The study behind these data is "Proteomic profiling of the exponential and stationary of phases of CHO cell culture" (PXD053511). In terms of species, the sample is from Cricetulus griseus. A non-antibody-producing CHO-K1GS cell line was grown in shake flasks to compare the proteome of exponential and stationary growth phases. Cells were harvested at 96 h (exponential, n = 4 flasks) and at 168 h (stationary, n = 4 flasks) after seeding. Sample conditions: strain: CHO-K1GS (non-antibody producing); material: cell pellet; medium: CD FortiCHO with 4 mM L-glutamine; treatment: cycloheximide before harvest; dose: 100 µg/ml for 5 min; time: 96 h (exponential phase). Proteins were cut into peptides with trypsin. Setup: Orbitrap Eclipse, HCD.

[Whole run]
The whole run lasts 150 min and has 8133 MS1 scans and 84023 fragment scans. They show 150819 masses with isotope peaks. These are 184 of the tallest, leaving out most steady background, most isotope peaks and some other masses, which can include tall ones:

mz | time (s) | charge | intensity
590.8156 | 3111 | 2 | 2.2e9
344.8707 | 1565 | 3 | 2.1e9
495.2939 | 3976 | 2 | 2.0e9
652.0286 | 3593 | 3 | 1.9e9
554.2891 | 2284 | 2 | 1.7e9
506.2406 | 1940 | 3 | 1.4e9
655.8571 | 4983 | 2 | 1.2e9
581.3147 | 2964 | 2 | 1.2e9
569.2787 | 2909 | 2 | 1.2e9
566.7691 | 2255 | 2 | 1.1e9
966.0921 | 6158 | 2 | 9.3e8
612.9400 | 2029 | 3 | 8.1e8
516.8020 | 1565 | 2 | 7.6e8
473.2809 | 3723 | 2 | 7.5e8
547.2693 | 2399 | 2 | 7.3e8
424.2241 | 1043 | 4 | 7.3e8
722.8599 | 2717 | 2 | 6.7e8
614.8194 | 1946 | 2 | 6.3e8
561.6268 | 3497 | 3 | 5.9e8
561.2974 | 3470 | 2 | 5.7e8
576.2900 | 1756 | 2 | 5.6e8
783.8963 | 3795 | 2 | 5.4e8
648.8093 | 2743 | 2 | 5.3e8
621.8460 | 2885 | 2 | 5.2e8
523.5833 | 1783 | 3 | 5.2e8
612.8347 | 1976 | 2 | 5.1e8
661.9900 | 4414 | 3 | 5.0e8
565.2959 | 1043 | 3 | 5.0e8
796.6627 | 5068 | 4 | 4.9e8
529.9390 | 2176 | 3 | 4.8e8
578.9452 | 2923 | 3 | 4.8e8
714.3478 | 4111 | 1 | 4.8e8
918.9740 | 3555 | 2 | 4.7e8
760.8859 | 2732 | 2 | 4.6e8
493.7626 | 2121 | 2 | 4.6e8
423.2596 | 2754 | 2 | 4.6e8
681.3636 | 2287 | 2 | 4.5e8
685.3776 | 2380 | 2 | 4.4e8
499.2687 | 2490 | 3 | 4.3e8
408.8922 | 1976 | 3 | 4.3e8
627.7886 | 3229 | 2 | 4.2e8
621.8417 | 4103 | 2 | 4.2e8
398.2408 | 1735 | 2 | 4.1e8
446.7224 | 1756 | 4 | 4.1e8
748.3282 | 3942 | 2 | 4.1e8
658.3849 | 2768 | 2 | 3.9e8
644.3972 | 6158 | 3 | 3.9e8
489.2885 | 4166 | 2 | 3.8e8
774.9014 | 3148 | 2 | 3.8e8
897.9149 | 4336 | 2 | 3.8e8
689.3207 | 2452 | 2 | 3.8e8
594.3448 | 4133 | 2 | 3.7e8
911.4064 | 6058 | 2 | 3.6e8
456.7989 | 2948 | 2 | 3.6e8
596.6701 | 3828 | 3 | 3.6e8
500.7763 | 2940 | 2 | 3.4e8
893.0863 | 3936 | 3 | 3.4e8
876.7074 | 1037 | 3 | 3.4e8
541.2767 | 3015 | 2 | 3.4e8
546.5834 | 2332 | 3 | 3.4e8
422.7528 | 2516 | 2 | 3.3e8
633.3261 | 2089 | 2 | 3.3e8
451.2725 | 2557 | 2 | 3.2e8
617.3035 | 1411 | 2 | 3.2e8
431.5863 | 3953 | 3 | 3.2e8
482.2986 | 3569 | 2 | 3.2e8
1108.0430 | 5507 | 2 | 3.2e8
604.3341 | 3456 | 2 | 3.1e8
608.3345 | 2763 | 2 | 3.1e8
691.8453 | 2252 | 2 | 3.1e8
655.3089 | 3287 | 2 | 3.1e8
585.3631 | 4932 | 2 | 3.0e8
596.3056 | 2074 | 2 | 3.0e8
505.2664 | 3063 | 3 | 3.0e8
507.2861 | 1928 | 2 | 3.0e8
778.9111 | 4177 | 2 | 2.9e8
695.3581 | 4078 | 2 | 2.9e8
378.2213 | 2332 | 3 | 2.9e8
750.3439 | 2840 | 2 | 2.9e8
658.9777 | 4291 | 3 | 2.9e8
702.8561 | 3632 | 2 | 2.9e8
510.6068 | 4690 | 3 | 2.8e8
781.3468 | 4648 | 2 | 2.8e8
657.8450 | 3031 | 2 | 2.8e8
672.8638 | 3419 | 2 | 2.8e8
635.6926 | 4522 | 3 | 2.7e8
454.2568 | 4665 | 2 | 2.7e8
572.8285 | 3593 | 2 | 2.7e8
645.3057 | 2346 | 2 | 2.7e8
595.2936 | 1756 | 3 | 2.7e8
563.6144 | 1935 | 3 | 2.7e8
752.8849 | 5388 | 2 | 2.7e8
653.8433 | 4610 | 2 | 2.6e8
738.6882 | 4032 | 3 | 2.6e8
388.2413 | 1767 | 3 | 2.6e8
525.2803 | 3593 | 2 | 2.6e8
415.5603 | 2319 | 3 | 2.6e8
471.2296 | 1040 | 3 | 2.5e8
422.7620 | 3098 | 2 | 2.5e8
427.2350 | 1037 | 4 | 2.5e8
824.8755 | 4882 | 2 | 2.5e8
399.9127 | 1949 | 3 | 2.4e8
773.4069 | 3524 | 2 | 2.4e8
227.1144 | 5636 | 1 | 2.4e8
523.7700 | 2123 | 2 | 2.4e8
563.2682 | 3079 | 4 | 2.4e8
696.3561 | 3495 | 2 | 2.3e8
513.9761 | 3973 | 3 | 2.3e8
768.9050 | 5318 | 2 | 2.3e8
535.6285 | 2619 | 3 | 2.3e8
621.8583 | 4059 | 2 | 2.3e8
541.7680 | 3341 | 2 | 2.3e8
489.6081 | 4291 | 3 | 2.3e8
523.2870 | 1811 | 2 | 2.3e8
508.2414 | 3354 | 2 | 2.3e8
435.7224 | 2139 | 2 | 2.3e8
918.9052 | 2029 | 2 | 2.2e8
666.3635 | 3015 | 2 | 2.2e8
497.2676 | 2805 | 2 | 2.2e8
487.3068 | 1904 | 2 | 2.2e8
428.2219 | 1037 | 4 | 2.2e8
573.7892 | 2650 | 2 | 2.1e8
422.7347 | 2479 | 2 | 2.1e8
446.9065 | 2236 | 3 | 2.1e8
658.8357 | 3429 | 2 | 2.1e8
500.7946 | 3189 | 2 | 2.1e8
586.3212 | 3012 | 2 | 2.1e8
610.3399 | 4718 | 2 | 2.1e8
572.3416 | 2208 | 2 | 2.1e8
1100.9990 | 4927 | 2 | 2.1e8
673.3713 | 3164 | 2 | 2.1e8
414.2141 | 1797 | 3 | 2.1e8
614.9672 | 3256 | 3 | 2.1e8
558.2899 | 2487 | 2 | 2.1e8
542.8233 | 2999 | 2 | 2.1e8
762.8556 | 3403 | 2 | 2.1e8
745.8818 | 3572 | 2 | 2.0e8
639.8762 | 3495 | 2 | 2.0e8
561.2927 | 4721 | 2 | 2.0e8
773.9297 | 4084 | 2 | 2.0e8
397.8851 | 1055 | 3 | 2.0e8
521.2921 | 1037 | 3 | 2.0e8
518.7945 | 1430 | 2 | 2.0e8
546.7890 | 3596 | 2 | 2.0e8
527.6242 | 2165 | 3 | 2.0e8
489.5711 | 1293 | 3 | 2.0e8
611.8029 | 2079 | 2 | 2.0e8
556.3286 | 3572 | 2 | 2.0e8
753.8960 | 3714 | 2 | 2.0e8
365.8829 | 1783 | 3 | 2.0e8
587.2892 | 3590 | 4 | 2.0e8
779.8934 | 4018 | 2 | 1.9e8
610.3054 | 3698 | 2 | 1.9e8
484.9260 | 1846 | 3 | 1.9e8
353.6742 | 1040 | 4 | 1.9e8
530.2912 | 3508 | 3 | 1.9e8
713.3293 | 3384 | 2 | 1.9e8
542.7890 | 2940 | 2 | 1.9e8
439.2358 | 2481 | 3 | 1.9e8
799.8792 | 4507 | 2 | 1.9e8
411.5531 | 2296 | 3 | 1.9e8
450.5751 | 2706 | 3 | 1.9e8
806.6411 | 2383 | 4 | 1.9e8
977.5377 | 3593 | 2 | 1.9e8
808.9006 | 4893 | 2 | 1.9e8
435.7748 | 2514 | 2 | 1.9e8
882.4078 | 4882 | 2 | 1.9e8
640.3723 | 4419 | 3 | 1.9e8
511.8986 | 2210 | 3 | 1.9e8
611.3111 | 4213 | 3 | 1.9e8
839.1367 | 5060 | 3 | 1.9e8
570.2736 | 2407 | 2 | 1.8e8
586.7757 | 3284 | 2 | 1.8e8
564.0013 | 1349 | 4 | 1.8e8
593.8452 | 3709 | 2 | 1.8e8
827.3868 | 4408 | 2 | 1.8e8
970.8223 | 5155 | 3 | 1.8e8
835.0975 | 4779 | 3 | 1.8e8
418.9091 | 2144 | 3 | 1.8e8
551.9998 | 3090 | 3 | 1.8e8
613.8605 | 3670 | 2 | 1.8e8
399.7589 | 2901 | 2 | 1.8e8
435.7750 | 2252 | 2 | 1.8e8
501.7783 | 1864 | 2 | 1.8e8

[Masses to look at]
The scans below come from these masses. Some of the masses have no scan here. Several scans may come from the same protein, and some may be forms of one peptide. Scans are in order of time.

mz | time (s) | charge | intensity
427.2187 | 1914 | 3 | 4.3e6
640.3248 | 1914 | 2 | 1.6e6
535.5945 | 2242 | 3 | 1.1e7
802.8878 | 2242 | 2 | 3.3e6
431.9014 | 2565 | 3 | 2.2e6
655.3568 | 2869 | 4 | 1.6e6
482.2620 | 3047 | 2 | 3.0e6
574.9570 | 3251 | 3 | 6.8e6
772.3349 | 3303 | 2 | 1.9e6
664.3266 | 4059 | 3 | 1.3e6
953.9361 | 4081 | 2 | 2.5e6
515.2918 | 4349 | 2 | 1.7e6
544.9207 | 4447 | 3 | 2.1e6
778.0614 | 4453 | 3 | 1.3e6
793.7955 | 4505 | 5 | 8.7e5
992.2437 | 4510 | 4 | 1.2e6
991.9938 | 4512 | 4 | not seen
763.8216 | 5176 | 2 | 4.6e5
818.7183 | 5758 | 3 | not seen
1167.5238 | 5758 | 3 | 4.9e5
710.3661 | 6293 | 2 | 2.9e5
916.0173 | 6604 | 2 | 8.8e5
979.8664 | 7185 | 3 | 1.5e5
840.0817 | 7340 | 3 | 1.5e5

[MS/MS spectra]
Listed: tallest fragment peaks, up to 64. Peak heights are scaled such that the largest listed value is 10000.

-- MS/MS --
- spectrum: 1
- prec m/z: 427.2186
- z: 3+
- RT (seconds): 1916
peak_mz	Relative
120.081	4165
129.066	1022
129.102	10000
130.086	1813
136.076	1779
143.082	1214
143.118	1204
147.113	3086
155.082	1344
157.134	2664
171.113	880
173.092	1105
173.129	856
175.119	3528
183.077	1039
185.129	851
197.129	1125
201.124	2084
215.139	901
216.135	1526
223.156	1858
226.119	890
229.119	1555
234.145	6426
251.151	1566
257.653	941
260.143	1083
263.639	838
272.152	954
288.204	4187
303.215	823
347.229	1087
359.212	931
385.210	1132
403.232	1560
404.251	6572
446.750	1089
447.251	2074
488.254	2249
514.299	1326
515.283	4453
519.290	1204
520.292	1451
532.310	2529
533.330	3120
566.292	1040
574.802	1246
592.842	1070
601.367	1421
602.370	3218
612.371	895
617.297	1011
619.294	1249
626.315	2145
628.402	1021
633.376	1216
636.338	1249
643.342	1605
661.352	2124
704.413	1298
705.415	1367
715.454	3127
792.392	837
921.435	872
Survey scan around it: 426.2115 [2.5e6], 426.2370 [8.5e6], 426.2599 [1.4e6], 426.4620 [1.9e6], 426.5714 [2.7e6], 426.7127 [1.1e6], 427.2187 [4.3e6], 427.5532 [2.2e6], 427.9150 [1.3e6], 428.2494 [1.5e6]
Peak identities: y1 (147.11) | y2 (234.15) | y3 (347.23) | y4 (404.25) | y5 (532.31) | y6 (661.35) | y7 (792.39) | y8 (921.44) | y10++ (574.80) | b2 (260.14) | b3 (359.21) | b4 (488.25) | b5 (619.29) | y1-H2O (129.10) | y1-NH3 (130.09) | y2-H2O (216.14) | y5-H2O (514.30) | y5-NH3 (515.28) | y5-H2O++ (257.65) | y6-H2O (643.34) | y10-NH3++ (566.29)
Interpretation: MKVEMEQGLSK
Match confidence: very high

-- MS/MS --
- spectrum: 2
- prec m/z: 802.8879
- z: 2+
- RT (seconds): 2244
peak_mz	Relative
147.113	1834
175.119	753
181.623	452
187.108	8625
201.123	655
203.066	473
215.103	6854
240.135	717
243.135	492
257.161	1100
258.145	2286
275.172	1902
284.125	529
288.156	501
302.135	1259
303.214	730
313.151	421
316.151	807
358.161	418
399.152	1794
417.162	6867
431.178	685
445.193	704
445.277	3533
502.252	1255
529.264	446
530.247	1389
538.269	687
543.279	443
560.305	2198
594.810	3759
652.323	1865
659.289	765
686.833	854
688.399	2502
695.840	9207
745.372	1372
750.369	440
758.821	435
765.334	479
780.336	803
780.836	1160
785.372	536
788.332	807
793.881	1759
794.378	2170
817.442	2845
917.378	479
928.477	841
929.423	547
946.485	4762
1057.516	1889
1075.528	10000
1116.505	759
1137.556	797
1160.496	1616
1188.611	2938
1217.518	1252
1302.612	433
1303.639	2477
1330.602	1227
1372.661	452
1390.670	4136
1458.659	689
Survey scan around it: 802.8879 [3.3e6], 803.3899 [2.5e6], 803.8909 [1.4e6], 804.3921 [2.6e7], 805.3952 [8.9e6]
Peak identities: y1 (147.11) | y2 (275.17) | y4 (445.28) | y5 (560.31) | y6 (688.40) | y7 (817.44) | y8 (946.49) | y9 (1075.53) | y9++ (538.27) | y10 (1188.61) | y10++ (594.81) | y11 (1303.64) | y11++ (652.32) | y12 (1390.67) | y12++ (695.84) | y13++ (745.37) | b2 (215.10) | b3 (302.14) | b4 (417.16) | b5 (530.25) | b6 (659.29) | b7 (788.33) | b8 (917.38) | b10 (1160.50) | b11 (1217.52) | b12 (1330.60) | b13 (1458.66) | y2-H2O (257.16) | y2-NH3 (258.15) | y5-NH3 (543.28) | y8-H2O (928.48) | y9-H2O (1057.52) | y9-H2O++ (529.26) | y12-H2O (1372.66) | y12-H2O++ (686.83) | b3-H2O (284.13) | b4-H2O (399.15) | a2 (187.11) | a5 (502.25) | a12 (1302.61) | p-H2O++ (793.88) | p-NH3++ (794.38) | internal SD (203.07) | internal IE (243.14) | internal SDI (316.15) | internal DIE (358.16) | internal SDIE (445.19)
Interpretation: DVSDIEEEKDGIQK
Match confidence: very high

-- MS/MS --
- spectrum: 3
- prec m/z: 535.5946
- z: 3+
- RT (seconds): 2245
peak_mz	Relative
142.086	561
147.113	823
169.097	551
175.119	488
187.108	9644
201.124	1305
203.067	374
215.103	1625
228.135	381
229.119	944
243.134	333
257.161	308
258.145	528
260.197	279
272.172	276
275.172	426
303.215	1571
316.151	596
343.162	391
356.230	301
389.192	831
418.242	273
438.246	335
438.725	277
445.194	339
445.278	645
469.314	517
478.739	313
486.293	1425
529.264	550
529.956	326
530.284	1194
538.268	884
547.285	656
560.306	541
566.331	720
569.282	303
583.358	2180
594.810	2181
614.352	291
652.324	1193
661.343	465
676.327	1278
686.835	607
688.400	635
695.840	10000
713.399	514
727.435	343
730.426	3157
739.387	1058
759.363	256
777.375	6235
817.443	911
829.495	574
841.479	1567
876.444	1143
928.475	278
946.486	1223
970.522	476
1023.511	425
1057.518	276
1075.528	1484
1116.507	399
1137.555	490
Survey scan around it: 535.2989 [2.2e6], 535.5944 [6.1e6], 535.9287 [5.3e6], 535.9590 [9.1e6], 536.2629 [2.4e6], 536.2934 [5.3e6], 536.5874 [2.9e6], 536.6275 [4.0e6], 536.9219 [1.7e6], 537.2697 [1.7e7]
The same neutral mass as scan 2, in a different charge state and at about the same time. Shared peaks include that scan's y6, y7, y8, y9, y9++, y10++, y11++ and y12++.
Peak identities: y1 (147.11) | y2 (275.17) | y4 (445.28) | y5 (560.31) | y6 (688.40) | y7 (817.44) | y8 (946.49) | y9 (1075.53) | y9++ (538.27) | y10++ (594.81) | y11++ (652.32) | y12++ (695.84) | b2 (215.10) | y2-H2O (257.16) | y2-NH3 (258.15) | y8-H2O (928.48) | y9-H2O (1057.52) | y9-H2O++ (529.26) | y12-H2O++ (686.84) | a2 (187.11) | internal DI-CO (201.12) | internal SD (203.07) | internal DI (229.12) | internal IE (243.13) | internal SDI (316.15) | internal SDIE (445.19)
Interpretation: DVSDIEEEKDGIQK
Match confidence: very high
Likely interfering peptide: KGVAINFVTEEDKR, 3+, precursor 535.96. Ions: y1 (175.12) | y2 (303.22) | b4 (356.23) | y3 (418.24) | b5 (469.31) | y4 (547.29) | b6 (583.36) | y5 (676.33) | b7 (730.43) | y6 (777.38) | b8 (829.50) | y7 (876.44) | y8 (1023.51) | y9 (1137.56)

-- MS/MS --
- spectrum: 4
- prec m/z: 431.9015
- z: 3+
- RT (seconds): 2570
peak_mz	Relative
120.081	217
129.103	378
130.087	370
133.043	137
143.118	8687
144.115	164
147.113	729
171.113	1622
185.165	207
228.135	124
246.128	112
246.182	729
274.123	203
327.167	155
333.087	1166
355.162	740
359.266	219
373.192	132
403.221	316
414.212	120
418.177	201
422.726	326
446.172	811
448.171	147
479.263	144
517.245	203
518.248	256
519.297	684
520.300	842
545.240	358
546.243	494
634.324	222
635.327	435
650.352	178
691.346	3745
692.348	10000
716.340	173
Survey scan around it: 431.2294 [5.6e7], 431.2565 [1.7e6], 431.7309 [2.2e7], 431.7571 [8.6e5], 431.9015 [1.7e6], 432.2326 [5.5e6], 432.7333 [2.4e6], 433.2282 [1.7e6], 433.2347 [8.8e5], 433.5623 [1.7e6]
Peak identities: y1 (147.11) | y4 (479.26) | y1-H2O (129.10) | y1-NH3 (130.09) | imm(F) (120.08)
Interpretation: MAKEELLFQGK
Match confidence: low
Likely interfering peptide: GLGDC[+57.0215]LVK, 2+, precursor 431.23. Ions: b2 (171.11) | b3 (228.14) | y2 (246.18) | y3 (359.27) | y4 (519.30) | y5 (634.32) | y6 (691.35)

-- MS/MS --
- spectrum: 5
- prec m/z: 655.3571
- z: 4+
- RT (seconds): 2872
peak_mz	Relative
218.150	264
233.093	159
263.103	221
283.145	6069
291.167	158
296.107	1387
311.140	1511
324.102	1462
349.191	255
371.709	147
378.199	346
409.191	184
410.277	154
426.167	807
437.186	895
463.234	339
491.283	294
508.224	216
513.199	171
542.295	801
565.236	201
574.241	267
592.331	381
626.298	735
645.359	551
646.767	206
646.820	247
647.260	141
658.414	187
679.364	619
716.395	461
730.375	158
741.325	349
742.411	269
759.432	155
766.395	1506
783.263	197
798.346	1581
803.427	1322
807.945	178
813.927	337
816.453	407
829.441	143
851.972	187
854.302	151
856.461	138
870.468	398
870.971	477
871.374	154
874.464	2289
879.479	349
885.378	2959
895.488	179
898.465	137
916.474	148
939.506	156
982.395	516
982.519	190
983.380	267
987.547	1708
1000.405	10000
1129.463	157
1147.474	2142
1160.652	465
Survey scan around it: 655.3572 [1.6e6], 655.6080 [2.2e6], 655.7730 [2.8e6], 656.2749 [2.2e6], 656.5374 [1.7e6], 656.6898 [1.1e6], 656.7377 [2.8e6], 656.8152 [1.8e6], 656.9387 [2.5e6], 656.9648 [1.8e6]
Peak identities: y3 (291.17) | y4 (378.20) | y5 (491.28) | y6 (592.33) | y7 (679.36) | y8 (766.40) | y9 (879.48) | y12 (1160.65) | y15++ (759.43) | y16++ (816.45) | y17++ (851.97) | y18++ (895.49) | y20++ (982.52) | b5 (542.30) | b7 (742.41) | b7++ (371.71) | b8 (829.44) | b9 (916.47) | b16++ (813.93) | b17++ (870.47) | y16-NH3++ (807.95) | b9-H2O (898.47) | b17++ M+1 (870.97)
Interpretation: KNEAVLSSSANTQKPALLSSTLSSGK
Match confidence: very high
Likely interfering peptide: YFDSGDYNMAK, 2+, precursor 655.77. Ions: y2 (218.15) | b2 (311.14) | y3 (349.19) | b3 (426.17) | y4 (463.23) | b4 (513.20) | y5 (626.30) | y6 (741.33) | y7 (798.35) | y8 (885.38) | y9 (1000.41) | y10 (1147.47)

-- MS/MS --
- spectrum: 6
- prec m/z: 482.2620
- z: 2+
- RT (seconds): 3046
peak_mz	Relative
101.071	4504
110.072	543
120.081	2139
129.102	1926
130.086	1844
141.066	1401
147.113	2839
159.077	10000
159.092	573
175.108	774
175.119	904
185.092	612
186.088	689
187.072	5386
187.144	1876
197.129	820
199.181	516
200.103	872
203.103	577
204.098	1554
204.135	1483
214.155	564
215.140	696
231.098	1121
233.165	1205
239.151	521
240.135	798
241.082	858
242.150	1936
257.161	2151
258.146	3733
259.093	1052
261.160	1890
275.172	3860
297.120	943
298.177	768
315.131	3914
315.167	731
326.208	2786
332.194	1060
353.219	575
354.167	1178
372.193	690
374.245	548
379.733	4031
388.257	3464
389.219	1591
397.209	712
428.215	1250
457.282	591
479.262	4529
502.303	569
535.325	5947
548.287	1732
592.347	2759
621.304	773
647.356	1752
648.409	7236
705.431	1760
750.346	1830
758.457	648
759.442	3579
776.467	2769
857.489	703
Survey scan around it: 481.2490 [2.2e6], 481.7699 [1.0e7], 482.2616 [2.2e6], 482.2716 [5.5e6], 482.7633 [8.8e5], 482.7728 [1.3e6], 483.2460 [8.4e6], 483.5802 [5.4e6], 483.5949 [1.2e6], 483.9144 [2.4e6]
Peak identities: y1 (147.11) | y2 (204.14) | y3 (332.19) | y4 (479.26) | y4++ (240.14) | y5 (592.35) | y6 (705.43) | y6++ (353.22) | b2 (259.09) | y1-H2O (129.10) | y1-NH3 (130.09) | y3-NH3 (315.17) | b2-H2O (241.08) | b3-H2O (354.17) | a2 (231.10) | imm(Q) (101.07) | imm(F) (120.08)
Interpretation: EELLFQGK
Match confidence: very high

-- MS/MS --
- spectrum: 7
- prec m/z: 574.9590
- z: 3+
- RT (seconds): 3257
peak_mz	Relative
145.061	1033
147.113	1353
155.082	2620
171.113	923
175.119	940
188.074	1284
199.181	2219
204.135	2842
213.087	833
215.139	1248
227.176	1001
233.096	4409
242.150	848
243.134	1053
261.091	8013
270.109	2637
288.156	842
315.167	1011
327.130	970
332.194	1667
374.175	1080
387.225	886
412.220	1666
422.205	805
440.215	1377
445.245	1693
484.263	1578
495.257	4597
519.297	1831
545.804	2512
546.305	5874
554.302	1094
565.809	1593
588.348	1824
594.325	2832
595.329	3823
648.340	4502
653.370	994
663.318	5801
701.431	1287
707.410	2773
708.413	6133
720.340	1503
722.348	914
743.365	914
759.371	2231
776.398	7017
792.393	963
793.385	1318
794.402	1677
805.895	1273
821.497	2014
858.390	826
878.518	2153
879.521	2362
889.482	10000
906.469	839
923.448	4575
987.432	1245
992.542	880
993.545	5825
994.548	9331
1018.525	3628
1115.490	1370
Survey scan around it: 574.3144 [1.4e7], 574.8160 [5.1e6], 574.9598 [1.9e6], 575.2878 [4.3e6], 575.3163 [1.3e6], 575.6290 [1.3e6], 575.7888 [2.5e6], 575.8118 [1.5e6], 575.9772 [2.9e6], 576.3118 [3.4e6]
Peak identities: y1 (175.12) | y4 (484.26) | y6 (743.37) | y7 (858.39) | y8 (987.43) | y9 (1115.49) | y11++ (663.32) | y12++ (720.34) | b2 (171.11)
Interpretation: LGLNPLQEDC[+57.0215]VATHR
Match confidence: high
Likely interfering peptide: MELQEMQLK, 2+, precursor 575.29. Ions: y1 (147.11) | b2 (261.09) | b3 (374.18) | y4 (519.30) | y5 (648.34) | y6 (776.40) | y7 (889.48) | y8 (1018.53)

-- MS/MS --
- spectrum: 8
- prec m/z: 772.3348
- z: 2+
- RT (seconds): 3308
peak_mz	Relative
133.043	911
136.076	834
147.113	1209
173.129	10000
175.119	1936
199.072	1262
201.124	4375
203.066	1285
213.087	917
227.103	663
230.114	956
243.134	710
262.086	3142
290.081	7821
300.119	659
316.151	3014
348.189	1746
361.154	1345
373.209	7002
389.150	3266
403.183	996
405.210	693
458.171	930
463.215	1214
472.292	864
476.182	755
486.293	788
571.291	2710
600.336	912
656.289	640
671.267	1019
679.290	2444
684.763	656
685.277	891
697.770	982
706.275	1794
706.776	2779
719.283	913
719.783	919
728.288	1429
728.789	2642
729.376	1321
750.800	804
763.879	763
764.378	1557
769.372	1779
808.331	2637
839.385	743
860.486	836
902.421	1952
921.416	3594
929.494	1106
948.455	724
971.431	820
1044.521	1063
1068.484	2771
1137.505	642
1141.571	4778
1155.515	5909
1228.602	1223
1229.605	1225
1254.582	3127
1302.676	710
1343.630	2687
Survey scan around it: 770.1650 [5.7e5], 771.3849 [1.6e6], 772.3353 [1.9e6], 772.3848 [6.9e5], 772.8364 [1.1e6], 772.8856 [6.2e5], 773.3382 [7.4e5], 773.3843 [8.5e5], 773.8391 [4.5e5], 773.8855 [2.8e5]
Peak identities: y1 (147.11) | y4 (348.19) | y5 (463.22) | y7 (679.29) | y8 (808.33) | y9 (921.42) | y10 (1068.48) | y11 (1155.52) | y12 (1254.58) | b2 (290.08) | b3 (389.15) | b4 (476.18) | y11-H2O (1137.51) | b4-H2O (458.17) | a1 (133.04) | a2 (262.09) | a3 (361.15) | internal EVS (316.15)
Interpretation: C[+57.0215]EVSFLESEDGSGK
Match confidence: very high

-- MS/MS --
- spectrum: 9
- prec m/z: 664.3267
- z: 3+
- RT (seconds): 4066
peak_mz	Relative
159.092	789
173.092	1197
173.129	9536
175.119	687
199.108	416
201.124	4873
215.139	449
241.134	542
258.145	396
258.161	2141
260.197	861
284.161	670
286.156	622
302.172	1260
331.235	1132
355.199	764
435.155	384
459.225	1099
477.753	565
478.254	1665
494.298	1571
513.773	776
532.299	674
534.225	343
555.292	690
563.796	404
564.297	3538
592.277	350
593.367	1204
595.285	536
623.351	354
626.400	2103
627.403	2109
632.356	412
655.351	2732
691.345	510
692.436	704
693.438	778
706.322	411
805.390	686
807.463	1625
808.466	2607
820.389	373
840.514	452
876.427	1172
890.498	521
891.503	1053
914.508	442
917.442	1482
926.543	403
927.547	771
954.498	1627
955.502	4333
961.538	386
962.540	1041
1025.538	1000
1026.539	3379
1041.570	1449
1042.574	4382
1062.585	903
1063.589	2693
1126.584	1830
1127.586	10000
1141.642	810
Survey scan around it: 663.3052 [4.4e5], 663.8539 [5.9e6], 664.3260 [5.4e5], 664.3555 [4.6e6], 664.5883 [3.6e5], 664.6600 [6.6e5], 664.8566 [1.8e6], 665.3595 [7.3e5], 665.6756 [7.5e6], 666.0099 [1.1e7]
Peak identities: y5 (592.28) | y6 (691.35) | y7 (820.39) | y8 (917.44) | y8++ (459.23) | b5 (706.32) | b6 (805.39) | b7 (876.43) | y2-NH3 (258.15) | b2-H2O (258.16) | imm(W) (159.09)
Interpretation: KFDEWVAPTPEVADMQK
Match confidence: high
Likely interfering peptide: TVTAM[+15.9949]DVVYALK, 2+, precursor 663.85. Ions: b2 (201.12) | y2 (260.20) | b3 (302.17) | y3 (331.24) | y4 (494.30) | y5 (593.37) | y6 (692.44) | y7 (807.46) | y8 (954.50) | y9 (1025.54) | y10 (1126.58)

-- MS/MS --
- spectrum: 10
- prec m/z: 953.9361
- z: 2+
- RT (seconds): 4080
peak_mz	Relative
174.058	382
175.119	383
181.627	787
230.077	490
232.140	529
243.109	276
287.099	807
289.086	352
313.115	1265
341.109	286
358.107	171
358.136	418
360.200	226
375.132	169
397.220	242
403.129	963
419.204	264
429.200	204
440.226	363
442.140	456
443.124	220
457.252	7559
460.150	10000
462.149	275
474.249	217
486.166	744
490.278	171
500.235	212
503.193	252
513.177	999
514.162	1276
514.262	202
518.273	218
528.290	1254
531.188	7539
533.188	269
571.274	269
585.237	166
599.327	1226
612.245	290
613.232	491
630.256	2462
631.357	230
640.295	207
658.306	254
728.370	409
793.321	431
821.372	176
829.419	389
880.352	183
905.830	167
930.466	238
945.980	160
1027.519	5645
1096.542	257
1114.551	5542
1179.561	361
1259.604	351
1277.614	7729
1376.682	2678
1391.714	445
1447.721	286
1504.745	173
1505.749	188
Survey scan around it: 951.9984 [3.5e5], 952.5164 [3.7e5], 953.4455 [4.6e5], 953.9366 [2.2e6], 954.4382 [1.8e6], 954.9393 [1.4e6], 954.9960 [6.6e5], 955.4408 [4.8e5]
Peak identities: y1 (175.12) | y2 (232.14) | y4 (360.20) | y5 (457.25) | y6 (528.29) | y7 (599.33) | y8 (728.37) | y9 (829.42) | y10 (930.47) | y11 (1027.52) | y11++ (514.26) | y12 (1114.55) | y13 (1277.61) | y14 (1376.68) | y15 (1447.72) | y16 (1504.75) | b1 (174.06) | b2 (289.09) | b3 (403.13) | b4 (460.15) | b5 (531.19) | b6 (630.26) | b7 (793.32) | b8 (880.35) | y5-NH3 (440.23) | y12-H2O (1096.54) | y13-H2O (1259.60) | b4-H2O (442.14) | b4-NH3 (443.12) | b5-H2O (513.18) | b5-NH3 (514.16) | b6-H2O (612.25) | b6-NH3 (613.23) | a3 (375.13) | a5 (503.19) | internal DN (230.08) | internal NGA (243.11) | internal DNG (287.10) | internal DNGA (358.14) | internal PTTE (429.20) | internal PTTEA (500.24) | internal PTTEAA (571.27) | y16 M+1 (1505.75)
Interpretation: [+42.0106]-MDNGAVYSPTTEAAPGAGR
Match confidence: very high

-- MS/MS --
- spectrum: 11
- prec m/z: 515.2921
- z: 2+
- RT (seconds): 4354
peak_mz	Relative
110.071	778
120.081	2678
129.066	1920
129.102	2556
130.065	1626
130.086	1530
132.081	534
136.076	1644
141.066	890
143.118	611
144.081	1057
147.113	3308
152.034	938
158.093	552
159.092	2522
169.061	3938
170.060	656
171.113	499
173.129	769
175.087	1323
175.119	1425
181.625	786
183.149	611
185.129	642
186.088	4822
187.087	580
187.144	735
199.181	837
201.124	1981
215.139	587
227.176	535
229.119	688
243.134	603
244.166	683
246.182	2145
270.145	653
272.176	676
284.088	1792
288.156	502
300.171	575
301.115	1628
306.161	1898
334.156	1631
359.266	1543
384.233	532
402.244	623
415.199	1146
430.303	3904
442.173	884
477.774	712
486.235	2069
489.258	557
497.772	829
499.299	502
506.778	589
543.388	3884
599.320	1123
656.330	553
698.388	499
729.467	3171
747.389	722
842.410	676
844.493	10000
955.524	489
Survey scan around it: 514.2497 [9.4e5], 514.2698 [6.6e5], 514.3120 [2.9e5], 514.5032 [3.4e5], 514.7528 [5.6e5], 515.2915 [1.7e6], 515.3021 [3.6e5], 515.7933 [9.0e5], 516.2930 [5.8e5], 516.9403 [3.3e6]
Peak identities: y1 (147.11) | y2 (246.18) | y3 (359.27) | y4 (430.30) | y5 (543.39) | y6 (729.47) | y7 (844.49) | b2 (186.09) | b3 (301.12) | y1-H2O (129.10) | y1-NH3 (130.09) | y8-NH3 (955.52) | y8-H2O++ (477.77) | b2-NH3 (169.06) | b3-NH3 (284.09) | a2 (158.09) | p-NH3++ (506.78) | internal IA (185.13) | internal WI-CO (272.18) | internal WI (300.17) | internal DWI (415.20) | internal DWIA (486.24) | imm(W) (159.09)
Interpretation: GQDWIALVK
Match confidence: very high

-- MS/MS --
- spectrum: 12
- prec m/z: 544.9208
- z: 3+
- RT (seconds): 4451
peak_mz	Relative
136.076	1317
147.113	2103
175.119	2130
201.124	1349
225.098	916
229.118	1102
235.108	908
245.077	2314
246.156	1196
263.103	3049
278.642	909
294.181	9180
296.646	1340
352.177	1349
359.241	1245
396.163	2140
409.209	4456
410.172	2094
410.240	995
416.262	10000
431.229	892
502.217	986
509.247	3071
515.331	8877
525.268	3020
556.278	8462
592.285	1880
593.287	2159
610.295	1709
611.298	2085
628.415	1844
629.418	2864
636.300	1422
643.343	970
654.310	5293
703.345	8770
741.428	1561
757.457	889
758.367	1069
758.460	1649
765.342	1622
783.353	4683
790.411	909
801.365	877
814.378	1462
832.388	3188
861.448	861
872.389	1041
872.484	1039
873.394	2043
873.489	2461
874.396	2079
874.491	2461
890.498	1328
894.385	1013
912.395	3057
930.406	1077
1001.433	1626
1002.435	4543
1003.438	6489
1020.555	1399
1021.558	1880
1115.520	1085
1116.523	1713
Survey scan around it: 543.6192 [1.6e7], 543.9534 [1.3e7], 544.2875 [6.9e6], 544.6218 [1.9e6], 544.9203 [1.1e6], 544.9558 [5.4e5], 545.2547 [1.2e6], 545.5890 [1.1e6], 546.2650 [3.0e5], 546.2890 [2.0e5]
Peak identities: y1 (147.11) | y2 (294.18) | y3 (409.21) | y4 (556.28) | y4++ (278.64) | y5 (703.35) | y5++ (352.18) | y6 (832.39) | b7 (801.37) | b8 (930.41) | y6-H2O (814.38) | b4-H2O (410.24) | b5-H2O (525.27) | b6-H2O (654.31) | b7-H2O (783.35) | b8-H2O (912.40) | internal FFD (410.17) | internal KDEE (502.22)
Interpretation: EGLKDEEEFFDFK
Match confidence: very high
Likely interfering peptide: HSGNITFDEIVGIAR, 3+, precursor 543.62. Ions: y1 (175.12) | b2 (225.10) | y2 (246.16) | y3 (359.24) | b4 (396.16) | y4 (416.26) | b5 (509.25) | y5 (515.33) | b6 (610.30) | y6 (628.42) | y7 (757.46) | b8 (872.39) | y8 (872.48) | b9 (1001.43)

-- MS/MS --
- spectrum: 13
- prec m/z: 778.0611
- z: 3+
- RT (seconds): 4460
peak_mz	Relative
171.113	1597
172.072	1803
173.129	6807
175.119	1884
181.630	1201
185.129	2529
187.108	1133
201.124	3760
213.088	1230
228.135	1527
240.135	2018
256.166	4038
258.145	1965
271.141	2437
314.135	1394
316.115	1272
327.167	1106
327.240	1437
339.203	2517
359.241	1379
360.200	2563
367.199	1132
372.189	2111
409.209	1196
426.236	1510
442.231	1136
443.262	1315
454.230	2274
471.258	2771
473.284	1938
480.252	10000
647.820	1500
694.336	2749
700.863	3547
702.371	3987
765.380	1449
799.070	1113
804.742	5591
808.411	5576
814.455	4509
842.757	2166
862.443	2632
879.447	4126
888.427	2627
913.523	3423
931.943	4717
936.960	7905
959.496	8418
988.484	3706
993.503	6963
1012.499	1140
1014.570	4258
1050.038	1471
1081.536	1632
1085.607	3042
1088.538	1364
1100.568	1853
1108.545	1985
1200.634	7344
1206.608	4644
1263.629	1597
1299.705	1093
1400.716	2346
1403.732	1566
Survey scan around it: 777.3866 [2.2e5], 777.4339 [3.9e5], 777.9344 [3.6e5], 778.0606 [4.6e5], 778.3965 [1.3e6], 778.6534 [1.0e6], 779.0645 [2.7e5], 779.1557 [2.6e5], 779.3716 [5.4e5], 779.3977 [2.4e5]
Peak identities: y3 (367.20) | y9 (1108.55) | y12 (1403.73) | y12++ (702.37) | y14++ (808.41) | y15++ (888.43) | y16++ (931.94) | y17++ (988.48) | y19++ (1081.54) | b2 (171.11) | b3 (258.15) | y2-NH3 (187.11) | b3-H2O (240.14) | b4-H2O (339.20) | internal PDPV (409.21)
Interpretation: AVSVLSC[+57.0215]PDPVVHEIAYQYGK
Match confidence: high
Likely interfering peptide: SLGNVINPDTIINGGKDPSKEPPYGADALR, 4+, precursor 777.91. Ions: y1 (175.12) | b2 (201.12) | y3 (359.24) | b4 (372.19) | b5 (471.26) | y8 (862.44) | y9 (959.50) | y10 (1088.54) | y13 (1400.72)

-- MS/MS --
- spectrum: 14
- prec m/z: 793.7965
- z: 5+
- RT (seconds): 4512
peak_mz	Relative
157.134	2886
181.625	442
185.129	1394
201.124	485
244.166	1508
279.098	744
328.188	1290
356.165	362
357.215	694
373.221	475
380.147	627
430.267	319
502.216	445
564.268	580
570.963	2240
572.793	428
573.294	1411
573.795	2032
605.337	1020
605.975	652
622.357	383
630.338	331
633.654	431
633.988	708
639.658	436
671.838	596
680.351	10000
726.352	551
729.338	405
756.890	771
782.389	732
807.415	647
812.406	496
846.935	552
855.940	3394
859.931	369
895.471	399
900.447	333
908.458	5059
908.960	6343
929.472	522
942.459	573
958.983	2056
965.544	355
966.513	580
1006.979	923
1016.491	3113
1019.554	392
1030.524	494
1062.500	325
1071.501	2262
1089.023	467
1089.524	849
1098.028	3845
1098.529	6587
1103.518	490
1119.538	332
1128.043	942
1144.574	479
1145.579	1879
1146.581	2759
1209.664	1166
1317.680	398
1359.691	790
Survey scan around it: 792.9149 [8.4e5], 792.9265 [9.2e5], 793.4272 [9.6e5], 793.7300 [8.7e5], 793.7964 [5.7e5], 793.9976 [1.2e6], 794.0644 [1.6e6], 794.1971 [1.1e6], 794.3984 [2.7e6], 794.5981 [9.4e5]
Peak identities: y2 (244.17) | y4 (430.27) | y9 (965.54) | y11 (1209.66) | y11++ (605.34) | y14++ (756.89) | y15++ (807.42) | y16++ (855.94) | y16+++ (570.96) | b3 (357.22) | b6 (622.36) | b7 (782.39) | b8 (895.47) | b9 (966.51) | b17++ (942.46) | b18++ (1006.98) | b19++ (1071.50) | b20++ (1128.04) | y16-H2O++ (846.94) | b19-H2O++ (1062.50) | b20-NH3++ (1119.54) | internal PTSSE (502.22)
Interpretation: KVEPPAC[+57.0215]IATAETEKEEEELPTSSEPFGLHIDSVPK
Match confidence: high

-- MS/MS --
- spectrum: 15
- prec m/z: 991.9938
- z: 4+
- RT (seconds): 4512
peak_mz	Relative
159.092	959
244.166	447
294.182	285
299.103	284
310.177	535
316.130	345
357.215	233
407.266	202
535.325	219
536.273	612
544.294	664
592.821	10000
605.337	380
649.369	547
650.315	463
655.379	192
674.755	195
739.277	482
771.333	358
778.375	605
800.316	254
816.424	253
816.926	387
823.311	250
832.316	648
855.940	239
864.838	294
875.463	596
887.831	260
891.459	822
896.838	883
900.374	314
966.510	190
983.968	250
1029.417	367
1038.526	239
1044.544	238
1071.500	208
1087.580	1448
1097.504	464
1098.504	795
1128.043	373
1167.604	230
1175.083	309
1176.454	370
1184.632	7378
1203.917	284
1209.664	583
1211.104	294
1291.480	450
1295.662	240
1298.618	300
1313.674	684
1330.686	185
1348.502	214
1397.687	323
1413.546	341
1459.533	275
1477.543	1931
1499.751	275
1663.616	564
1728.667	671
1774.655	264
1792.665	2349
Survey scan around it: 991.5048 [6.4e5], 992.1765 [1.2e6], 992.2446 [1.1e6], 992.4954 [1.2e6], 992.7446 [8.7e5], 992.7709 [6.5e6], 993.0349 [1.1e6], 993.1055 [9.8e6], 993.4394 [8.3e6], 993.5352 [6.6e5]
The same neutral mass as scan 14, at another charge and at about the same time. Shared peaks include scan 14's b3, b9, b19++, b20++, y2, y11, y11++ and y16++.
Peak identities: y2 (244.17) | y11 (1209.66) | y11++ (605.34) | y16++ (855.94) | b3 (357.22) | b9 (966.51) | b19++ (1071.50) | b20++ (1128.04)
Interpretation: KVEPPAC[+57.0215]IATAETEKEEEELPTSSEPFGLHIDSVPK
Match confidence: low
Likely interfering peptide: KPEDWDEEM[+15.9949]DGEWEPPVIQNPEYK, 3+, precursor 992.77. Ions: y2 (310.18) | y4 (536.27) | y5 (650.32) | b6 (771.33) | y6 (778.38) | y7 (891.46) | b7 (900.37) | b8 (1029.42) | y9 (1087.58) | b9 (1176.45) | y10 (1184.63) | b10 (1291.48) | y11 (1313.67) | b11 (1348.50) | b12 (1477.54) | y12 (1499.75) | b13 (1663.62) | b14 (1792.67)

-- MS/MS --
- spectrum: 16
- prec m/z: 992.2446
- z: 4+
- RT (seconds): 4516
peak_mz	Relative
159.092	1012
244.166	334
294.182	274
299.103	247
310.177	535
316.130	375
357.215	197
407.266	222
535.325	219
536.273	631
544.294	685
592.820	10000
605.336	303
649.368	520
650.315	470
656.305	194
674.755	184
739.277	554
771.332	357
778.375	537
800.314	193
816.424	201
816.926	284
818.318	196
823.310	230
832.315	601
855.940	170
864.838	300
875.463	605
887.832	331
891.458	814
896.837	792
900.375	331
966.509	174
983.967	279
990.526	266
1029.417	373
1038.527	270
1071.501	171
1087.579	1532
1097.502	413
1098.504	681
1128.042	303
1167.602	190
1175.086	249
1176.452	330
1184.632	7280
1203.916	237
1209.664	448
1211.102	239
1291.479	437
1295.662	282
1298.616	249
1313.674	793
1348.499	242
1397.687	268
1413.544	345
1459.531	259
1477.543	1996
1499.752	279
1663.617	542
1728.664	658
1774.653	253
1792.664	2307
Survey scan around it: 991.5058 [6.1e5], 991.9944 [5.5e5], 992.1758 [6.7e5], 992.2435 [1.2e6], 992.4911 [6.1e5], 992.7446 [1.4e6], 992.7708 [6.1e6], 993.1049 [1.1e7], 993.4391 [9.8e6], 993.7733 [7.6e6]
Peak identities: y2 (244.17) | y11 (1209.66) | y11++ (605.34) | y16++ (855.94) | b3 (357.22) | b9 (966.51) | b19++ (1071.50) | b20++ (1128.04)
Interpretation: KVEPPAC[+57.0215]IATAETEKEEEELPTSSEPFGLHIDSVPK at M+1
Match confidence: low

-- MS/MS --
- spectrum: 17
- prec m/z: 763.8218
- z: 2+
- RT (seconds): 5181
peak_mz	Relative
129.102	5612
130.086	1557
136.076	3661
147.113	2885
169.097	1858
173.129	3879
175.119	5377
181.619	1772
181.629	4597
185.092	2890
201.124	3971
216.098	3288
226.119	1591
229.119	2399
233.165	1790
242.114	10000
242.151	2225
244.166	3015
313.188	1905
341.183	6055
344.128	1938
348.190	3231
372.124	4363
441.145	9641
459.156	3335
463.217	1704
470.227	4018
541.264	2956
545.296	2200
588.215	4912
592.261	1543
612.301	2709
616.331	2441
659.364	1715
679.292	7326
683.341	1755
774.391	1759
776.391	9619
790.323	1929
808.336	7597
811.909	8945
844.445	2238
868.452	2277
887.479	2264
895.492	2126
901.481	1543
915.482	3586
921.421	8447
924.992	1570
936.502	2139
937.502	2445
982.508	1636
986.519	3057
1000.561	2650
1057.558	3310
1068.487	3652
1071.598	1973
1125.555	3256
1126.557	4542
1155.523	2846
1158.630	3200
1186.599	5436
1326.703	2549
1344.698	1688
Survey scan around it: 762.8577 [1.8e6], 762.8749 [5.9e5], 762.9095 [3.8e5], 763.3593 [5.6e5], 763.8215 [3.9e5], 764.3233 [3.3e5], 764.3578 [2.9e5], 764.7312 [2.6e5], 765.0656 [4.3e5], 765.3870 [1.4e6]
Compared with scan 8, the neutral mass is about 17.03 Da lighter. The peaks in common include that scan's y1, y4, y5, y7, y8, y9, y10 and y11. Moved by the same mass: that scan's b3 to 372.12, b4 to 459.16.
Peak identities: y1 (147.11) | y4 (348.19) | y5 (463.22) | y6 (592.26) | y7 (679.29) | y8 (808.34) | y9 (921.42) | y10 (1068.49) | y11 (1155.52) | b3 (372.12) | b4 (459.16) | y1-H2O (129.10) | y1-NH3 (130.09) | y8-H2O (790.32) | b4-H2O (441.15) | b5-H2O (588.22) | a3 (344.13)
Interpretation: C[+39.9949]EVSFLESEDGSGK
Match confidence: moderate

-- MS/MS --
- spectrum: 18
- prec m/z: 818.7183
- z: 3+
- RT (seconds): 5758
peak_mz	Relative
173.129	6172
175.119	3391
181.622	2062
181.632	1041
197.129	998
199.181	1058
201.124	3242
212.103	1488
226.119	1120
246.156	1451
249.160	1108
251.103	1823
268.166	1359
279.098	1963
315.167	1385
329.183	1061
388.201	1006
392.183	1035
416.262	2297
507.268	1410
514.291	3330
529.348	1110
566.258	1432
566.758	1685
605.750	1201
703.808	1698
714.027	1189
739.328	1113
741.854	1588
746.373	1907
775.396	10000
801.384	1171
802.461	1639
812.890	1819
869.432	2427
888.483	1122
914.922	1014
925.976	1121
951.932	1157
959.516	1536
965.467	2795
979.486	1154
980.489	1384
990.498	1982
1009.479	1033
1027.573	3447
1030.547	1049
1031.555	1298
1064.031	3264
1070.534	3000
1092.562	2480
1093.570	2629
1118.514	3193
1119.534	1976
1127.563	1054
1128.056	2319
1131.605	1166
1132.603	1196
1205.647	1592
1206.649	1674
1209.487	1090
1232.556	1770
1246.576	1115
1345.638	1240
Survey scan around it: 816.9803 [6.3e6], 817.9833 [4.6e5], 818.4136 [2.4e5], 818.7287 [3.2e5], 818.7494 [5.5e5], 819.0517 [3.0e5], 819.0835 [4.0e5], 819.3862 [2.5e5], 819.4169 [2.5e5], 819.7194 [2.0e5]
Peak identities: y1 (175.12) | y2 (246.16) | y4 (416.26) | y5 (529.35) | y7 (802.46) | y9 (1027.57) | y9++ (514.29) | b2 (279.10) | b3 (392.18) | a2 (251.10)
Interpretation: DYIQSTMETENDPQC[+57.0215]LLGLAR
Match confidence: high

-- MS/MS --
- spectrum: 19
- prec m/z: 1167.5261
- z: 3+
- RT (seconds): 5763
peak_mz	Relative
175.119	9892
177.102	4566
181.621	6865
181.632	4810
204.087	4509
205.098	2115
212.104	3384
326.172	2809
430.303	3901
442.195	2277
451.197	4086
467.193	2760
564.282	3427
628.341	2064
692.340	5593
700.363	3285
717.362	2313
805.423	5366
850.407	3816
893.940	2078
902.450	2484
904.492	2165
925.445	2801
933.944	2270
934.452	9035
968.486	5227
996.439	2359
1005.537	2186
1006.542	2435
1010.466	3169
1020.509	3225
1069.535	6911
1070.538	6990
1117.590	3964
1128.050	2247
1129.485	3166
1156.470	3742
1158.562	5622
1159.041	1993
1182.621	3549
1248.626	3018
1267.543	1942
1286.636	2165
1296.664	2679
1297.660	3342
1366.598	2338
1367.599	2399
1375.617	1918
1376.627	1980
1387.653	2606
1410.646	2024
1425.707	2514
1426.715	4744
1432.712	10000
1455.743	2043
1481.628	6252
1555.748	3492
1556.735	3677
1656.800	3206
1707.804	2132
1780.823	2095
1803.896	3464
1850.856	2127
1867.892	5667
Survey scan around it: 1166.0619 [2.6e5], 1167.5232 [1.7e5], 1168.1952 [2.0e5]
Peak identities: y4 (430.30) | y10 (1117.59) | y11 (1248.63) | y13 (1432.71) | y17 (1850.86) | b8 (996.44) | b9 (1156.47) | b11 (1366.60) | b12 (1481.63) | b11 M+1 (1367.60)
Interpretation: SQHPLSWC[+57.0215]C[+57.0215]PIDPAGSC[+57.0215]NPSMGSEDWIALVK at M+1
Match confidence: high

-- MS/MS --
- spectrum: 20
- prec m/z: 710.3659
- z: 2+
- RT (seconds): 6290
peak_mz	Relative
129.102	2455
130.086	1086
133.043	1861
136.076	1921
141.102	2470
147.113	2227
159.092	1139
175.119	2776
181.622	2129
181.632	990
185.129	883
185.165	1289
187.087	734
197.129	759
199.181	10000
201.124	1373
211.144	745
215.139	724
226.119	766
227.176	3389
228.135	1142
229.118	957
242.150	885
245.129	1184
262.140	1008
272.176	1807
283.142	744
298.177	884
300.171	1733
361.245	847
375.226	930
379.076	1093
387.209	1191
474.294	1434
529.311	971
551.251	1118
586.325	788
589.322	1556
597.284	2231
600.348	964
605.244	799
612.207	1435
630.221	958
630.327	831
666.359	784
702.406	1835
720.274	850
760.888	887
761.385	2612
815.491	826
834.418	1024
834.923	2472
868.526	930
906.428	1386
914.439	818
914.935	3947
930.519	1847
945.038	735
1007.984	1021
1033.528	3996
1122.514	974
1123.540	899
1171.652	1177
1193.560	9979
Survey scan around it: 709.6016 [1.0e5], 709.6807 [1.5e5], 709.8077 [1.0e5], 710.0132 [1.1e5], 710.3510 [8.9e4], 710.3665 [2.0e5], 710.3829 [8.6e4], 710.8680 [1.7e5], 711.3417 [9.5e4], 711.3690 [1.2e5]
Peak identities: none made
Interpretation: unassigned

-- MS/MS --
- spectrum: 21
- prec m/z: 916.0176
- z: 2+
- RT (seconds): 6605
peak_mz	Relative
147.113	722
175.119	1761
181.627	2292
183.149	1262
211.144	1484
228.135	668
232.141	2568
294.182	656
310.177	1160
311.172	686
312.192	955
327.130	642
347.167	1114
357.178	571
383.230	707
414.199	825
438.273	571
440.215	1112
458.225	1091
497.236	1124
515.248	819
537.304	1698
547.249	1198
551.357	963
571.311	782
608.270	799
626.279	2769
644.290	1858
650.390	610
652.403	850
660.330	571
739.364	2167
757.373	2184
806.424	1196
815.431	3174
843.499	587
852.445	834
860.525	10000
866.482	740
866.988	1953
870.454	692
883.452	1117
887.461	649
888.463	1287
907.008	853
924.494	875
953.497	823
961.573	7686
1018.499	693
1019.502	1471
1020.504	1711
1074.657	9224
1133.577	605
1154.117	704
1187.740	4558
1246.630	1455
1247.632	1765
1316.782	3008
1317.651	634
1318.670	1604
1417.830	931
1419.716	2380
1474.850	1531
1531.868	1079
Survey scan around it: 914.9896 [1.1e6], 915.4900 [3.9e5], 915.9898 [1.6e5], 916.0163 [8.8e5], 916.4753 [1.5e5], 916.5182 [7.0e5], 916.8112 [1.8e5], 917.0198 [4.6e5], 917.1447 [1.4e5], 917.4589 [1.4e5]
Peak identities: y1 (147.11) | y2 (310.18) | y4 (537.30) | y5 (650.39) | y7 (860.53) | y8 (961.57) | y9 (1074.66) | y10 (1187.74) | y11 (1316.78) | y12 (1417.83) | y13 (1474.85) | y14 (1531.87) | b4 (357.18) | b5 (414.20) | b6 (515.25) | b7 (644.29) | b8 (757.37) | b9 (870.45) | y7-NH3 (843.50) | b6-H2O (497.24) | b7-H2O (626.28) | b8-H2O (739.36) | b9-H2O (852.45) | b10-H2O (953.50) | p-H2O++ (907.01) | internal PL-CO (183.15) | internal PL (211.14) | internal LN (228.14) | internal LTP-H2O (294.18) | internal LTP (312.19) | internal PLLN (438.27) | internal PLLNI (551.36)
Interpretation: ADLGGTEILTPLLNIYK
Match confidence: very high

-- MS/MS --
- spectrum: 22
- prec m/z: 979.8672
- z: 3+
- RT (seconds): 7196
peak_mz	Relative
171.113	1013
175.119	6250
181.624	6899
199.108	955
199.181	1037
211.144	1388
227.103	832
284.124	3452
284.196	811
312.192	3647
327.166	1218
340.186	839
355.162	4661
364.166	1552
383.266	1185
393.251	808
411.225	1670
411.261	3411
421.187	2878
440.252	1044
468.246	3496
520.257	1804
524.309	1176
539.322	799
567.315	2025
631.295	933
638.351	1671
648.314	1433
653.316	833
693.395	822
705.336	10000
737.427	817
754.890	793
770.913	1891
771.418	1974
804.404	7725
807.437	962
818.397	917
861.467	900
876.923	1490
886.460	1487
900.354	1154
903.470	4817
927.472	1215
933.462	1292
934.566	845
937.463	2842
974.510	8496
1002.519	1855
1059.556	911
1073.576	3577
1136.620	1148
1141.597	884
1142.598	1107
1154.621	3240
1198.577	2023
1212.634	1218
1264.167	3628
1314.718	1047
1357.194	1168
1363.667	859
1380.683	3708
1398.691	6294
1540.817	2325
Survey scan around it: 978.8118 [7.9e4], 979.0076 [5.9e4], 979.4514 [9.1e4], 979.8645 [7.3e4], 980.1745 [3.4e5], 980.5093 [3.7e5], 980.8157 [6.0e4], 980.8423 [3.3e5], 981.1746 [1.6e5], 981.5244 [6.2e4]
Peak identities: y1 (175.12) | y8 (927.47) | y10 (1141.60) | y11 (1212.63) | y18++ (1002.52) | y23++ (1264.17) | b2 (199.11) | b3 (312.19) | b4 (411.26) | b9 (934.57) | b4-H2O (393.25) | a2 (171.11) | a3 (284.20) | a4 (383.27) | y10 M+1 (1142.60)
Interpretation: TPIVPLEALPYTLSMVATITSQHGIER
Match confidence: high
Likely interfering peptide: DEPPTLNGINFSIPEGALVAVVGQVGC[+57.0215]GK, 3+, precursor 980.17. Ions: y3 (364.17) | y4 (421.19) | y5 (520.26) | y6 (648.31) | b6 (653.32) | y7 (705.34) | y8 (804.40) | y9 (903.47) | b9 (937.46) | y10 (974.51) | y11 (1073.58) | b11 (1198.58) | y14 (1314.72) | b13 (1398.69) | y16 (1540.82)

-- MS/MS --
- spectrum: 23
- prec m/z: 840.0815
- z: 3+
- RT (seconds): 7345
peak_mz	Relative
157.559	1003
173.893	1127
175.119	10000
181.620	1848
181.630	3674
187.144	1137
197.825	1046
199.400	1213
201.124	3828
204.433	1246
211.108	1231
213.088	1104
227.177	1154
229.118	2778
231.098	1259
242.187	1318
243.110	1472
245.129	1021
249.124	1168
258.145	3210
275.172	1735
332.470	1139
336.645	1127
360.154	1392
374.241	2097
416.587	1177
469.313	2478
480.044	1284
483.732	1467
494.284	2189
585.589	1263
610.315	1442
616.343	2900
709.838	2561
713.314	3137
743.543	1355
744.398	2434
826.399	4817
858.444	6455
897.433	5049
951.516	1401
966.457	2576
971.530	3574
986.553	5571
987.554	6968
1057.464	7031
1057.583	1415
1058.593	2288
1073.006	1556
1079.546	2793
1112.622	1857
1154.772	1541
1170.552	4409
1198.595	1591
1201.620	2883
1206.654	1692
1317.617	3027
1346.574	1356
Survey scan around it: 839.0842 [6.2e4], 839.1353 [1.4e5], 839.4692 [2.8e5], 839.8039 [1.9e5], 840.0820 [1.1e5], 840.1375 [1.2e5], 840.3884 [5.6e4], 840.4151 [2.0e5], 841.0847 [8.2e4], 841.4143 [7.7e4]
Peak identities: y2 (275.17) | y3 (374.24) | y5 (616.34) | y6 (744.40) | y7 (858.44) | y8 (971.53) | y10 (1201.62) | b6 (713.31) | b7 (826.40) | b8 (897.43) | b9 (1057.46) | b10 (1170.55) | b11 (1317.62) | b12++ (709.84) | b18++ (1073.01) | y2-NH3 (258.15)
Interpretation: [+42.0106]-MIASHMIAC[+57.0215]LFTELNQNQVQK
Match confidence: very high

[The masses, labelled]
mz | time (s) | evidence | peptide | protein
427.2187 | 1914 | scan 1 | MKVEMEQGLSK | Hk2
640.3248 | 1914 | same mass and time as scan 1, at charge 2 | MKVEMEQGLSK | Hk2
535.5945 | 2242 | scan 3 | DVSDIEEEKDGIQK | Hk2
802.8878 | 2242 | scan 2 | DVSDIEEEKDGIQK | Hk2
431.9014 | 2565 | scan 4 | MAKEELLFQGK (uncertain) | Hk2, if the peptide is right
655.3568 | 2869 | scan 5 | KNEAVLSSSANTQKPALLSSTLSSGK | PHD finger protein 20-like protein 1 (A0A9J7KBP7)
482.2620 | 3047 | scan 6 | EELLFQGK | Hk2
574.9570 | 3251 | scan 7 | LGLNPLQEDC[+57.0215]VATHR | Hk2
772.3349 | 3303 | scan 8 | C[+57.0215]EVSFLESEDGSGK | Hk2
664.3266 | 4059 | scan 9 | KFDEWVAPTPEVADMQK | Activating signal cointegrator 1 complex subunit 2 isoform 1 (A0A061IQW0)
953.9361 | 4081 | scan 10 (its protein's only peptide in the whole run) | [+42.0106]-MDNGAVYSPTTEAAPGAGR | Cmtm6 (rests on one peptide)
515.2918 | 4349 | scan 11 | GQDWIALVK | a variant or close relative of PHD finger protein 20-like protein 1 (A0A9J7KBP7)
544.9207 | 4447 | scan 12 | EGLKDEEEFFDFK | PHD finger protein 20-like protein 1 (A0A9J7KBP7)
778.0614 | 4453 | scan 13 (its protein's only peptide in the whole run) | AVSVLSC[+57.0215]PDPVVHEIAYQYGK | Pdss1 (rests on one peptide)
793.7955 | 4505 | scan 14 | KVEPPAC[+57.0215]IATAETEKEEEELPTSSEPFGLHIDSVPK | PHD finger protein 20-like protein 1 (A0A9J7KBP7)
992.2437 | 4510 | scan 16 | KVEPPAC[+57.0215]IATAETEKEEEELPTSSEPFGLHIDSVPK at M+1 (uncertain) | PHD finger protein 20-like protein 1 (A0A9J7KBP7), if the peptide is right
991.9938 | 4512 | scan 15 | KVEPPAC[+57.0215]IATAETEKEEEELPTSSEPFGLHIDSVPK (uncertain) | PHD finger protein 20-like protein 1 (A0A9J7KBP7), if the peptide is right
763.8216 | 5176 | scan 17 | C[+39.9949]EVSFLESEDGSGK (uncertain) | Hk2, if the peptide is right
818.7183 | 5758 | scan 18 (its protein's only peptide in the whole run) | DYIQSTMETENDPQC[+57.0215]LLGLAR | Tp53rk (rests on one peptide)
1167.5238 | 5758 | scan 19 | SQHPLSWC[+57.0215]C[+57.0215]PIDPAGSC[+57.0215]NPSMGSEDWIALVK at M+1 | PHD finger protein 20-like protein 1 (A0A9J7KBP7)
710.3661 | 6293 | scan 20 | not assigned | -
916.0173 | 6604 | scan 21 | ADLGGTEILTPLLNIYK | von Willebrand factor A domain-containing protein 5A (G3IC91)
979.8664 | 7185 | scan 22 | TPIVPLEALPYTLSMVATITSQHGIER | von Willebrand factor A domain-containing protein 5A (G3IC91)
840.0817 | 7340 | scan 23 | [+42.0106]-MIASHMIAC[+57.0215]LFTELNQNQVQK | Hk2

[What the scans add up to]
- Scans 1, 2, 3, 6, 7, 8 and 23: 6 peptides of Hexokinase-2 (Hk2, A0A8C2QCS1). These scans cover residues 1-21, 316-323, 338-351, 359-373, 491-501 and 886-899 of its 917 residues. Scans 4 and 17 may belong here too.
- Scans 5, 11, 12, 14 and 19: 5 peptides of PHD finger protein 20-like protein 1 (LOC103158866, A0A9J7KBP7) or of its close relatives. Scans 15 and 16 may belong here too.
- Scans 21 and 22: 2 peptides of von Willebrand factor A domain-containing protein 5A (I79_021281, G3IC91). These scans cover residues 168-194 and 362-378 of its 832 residues.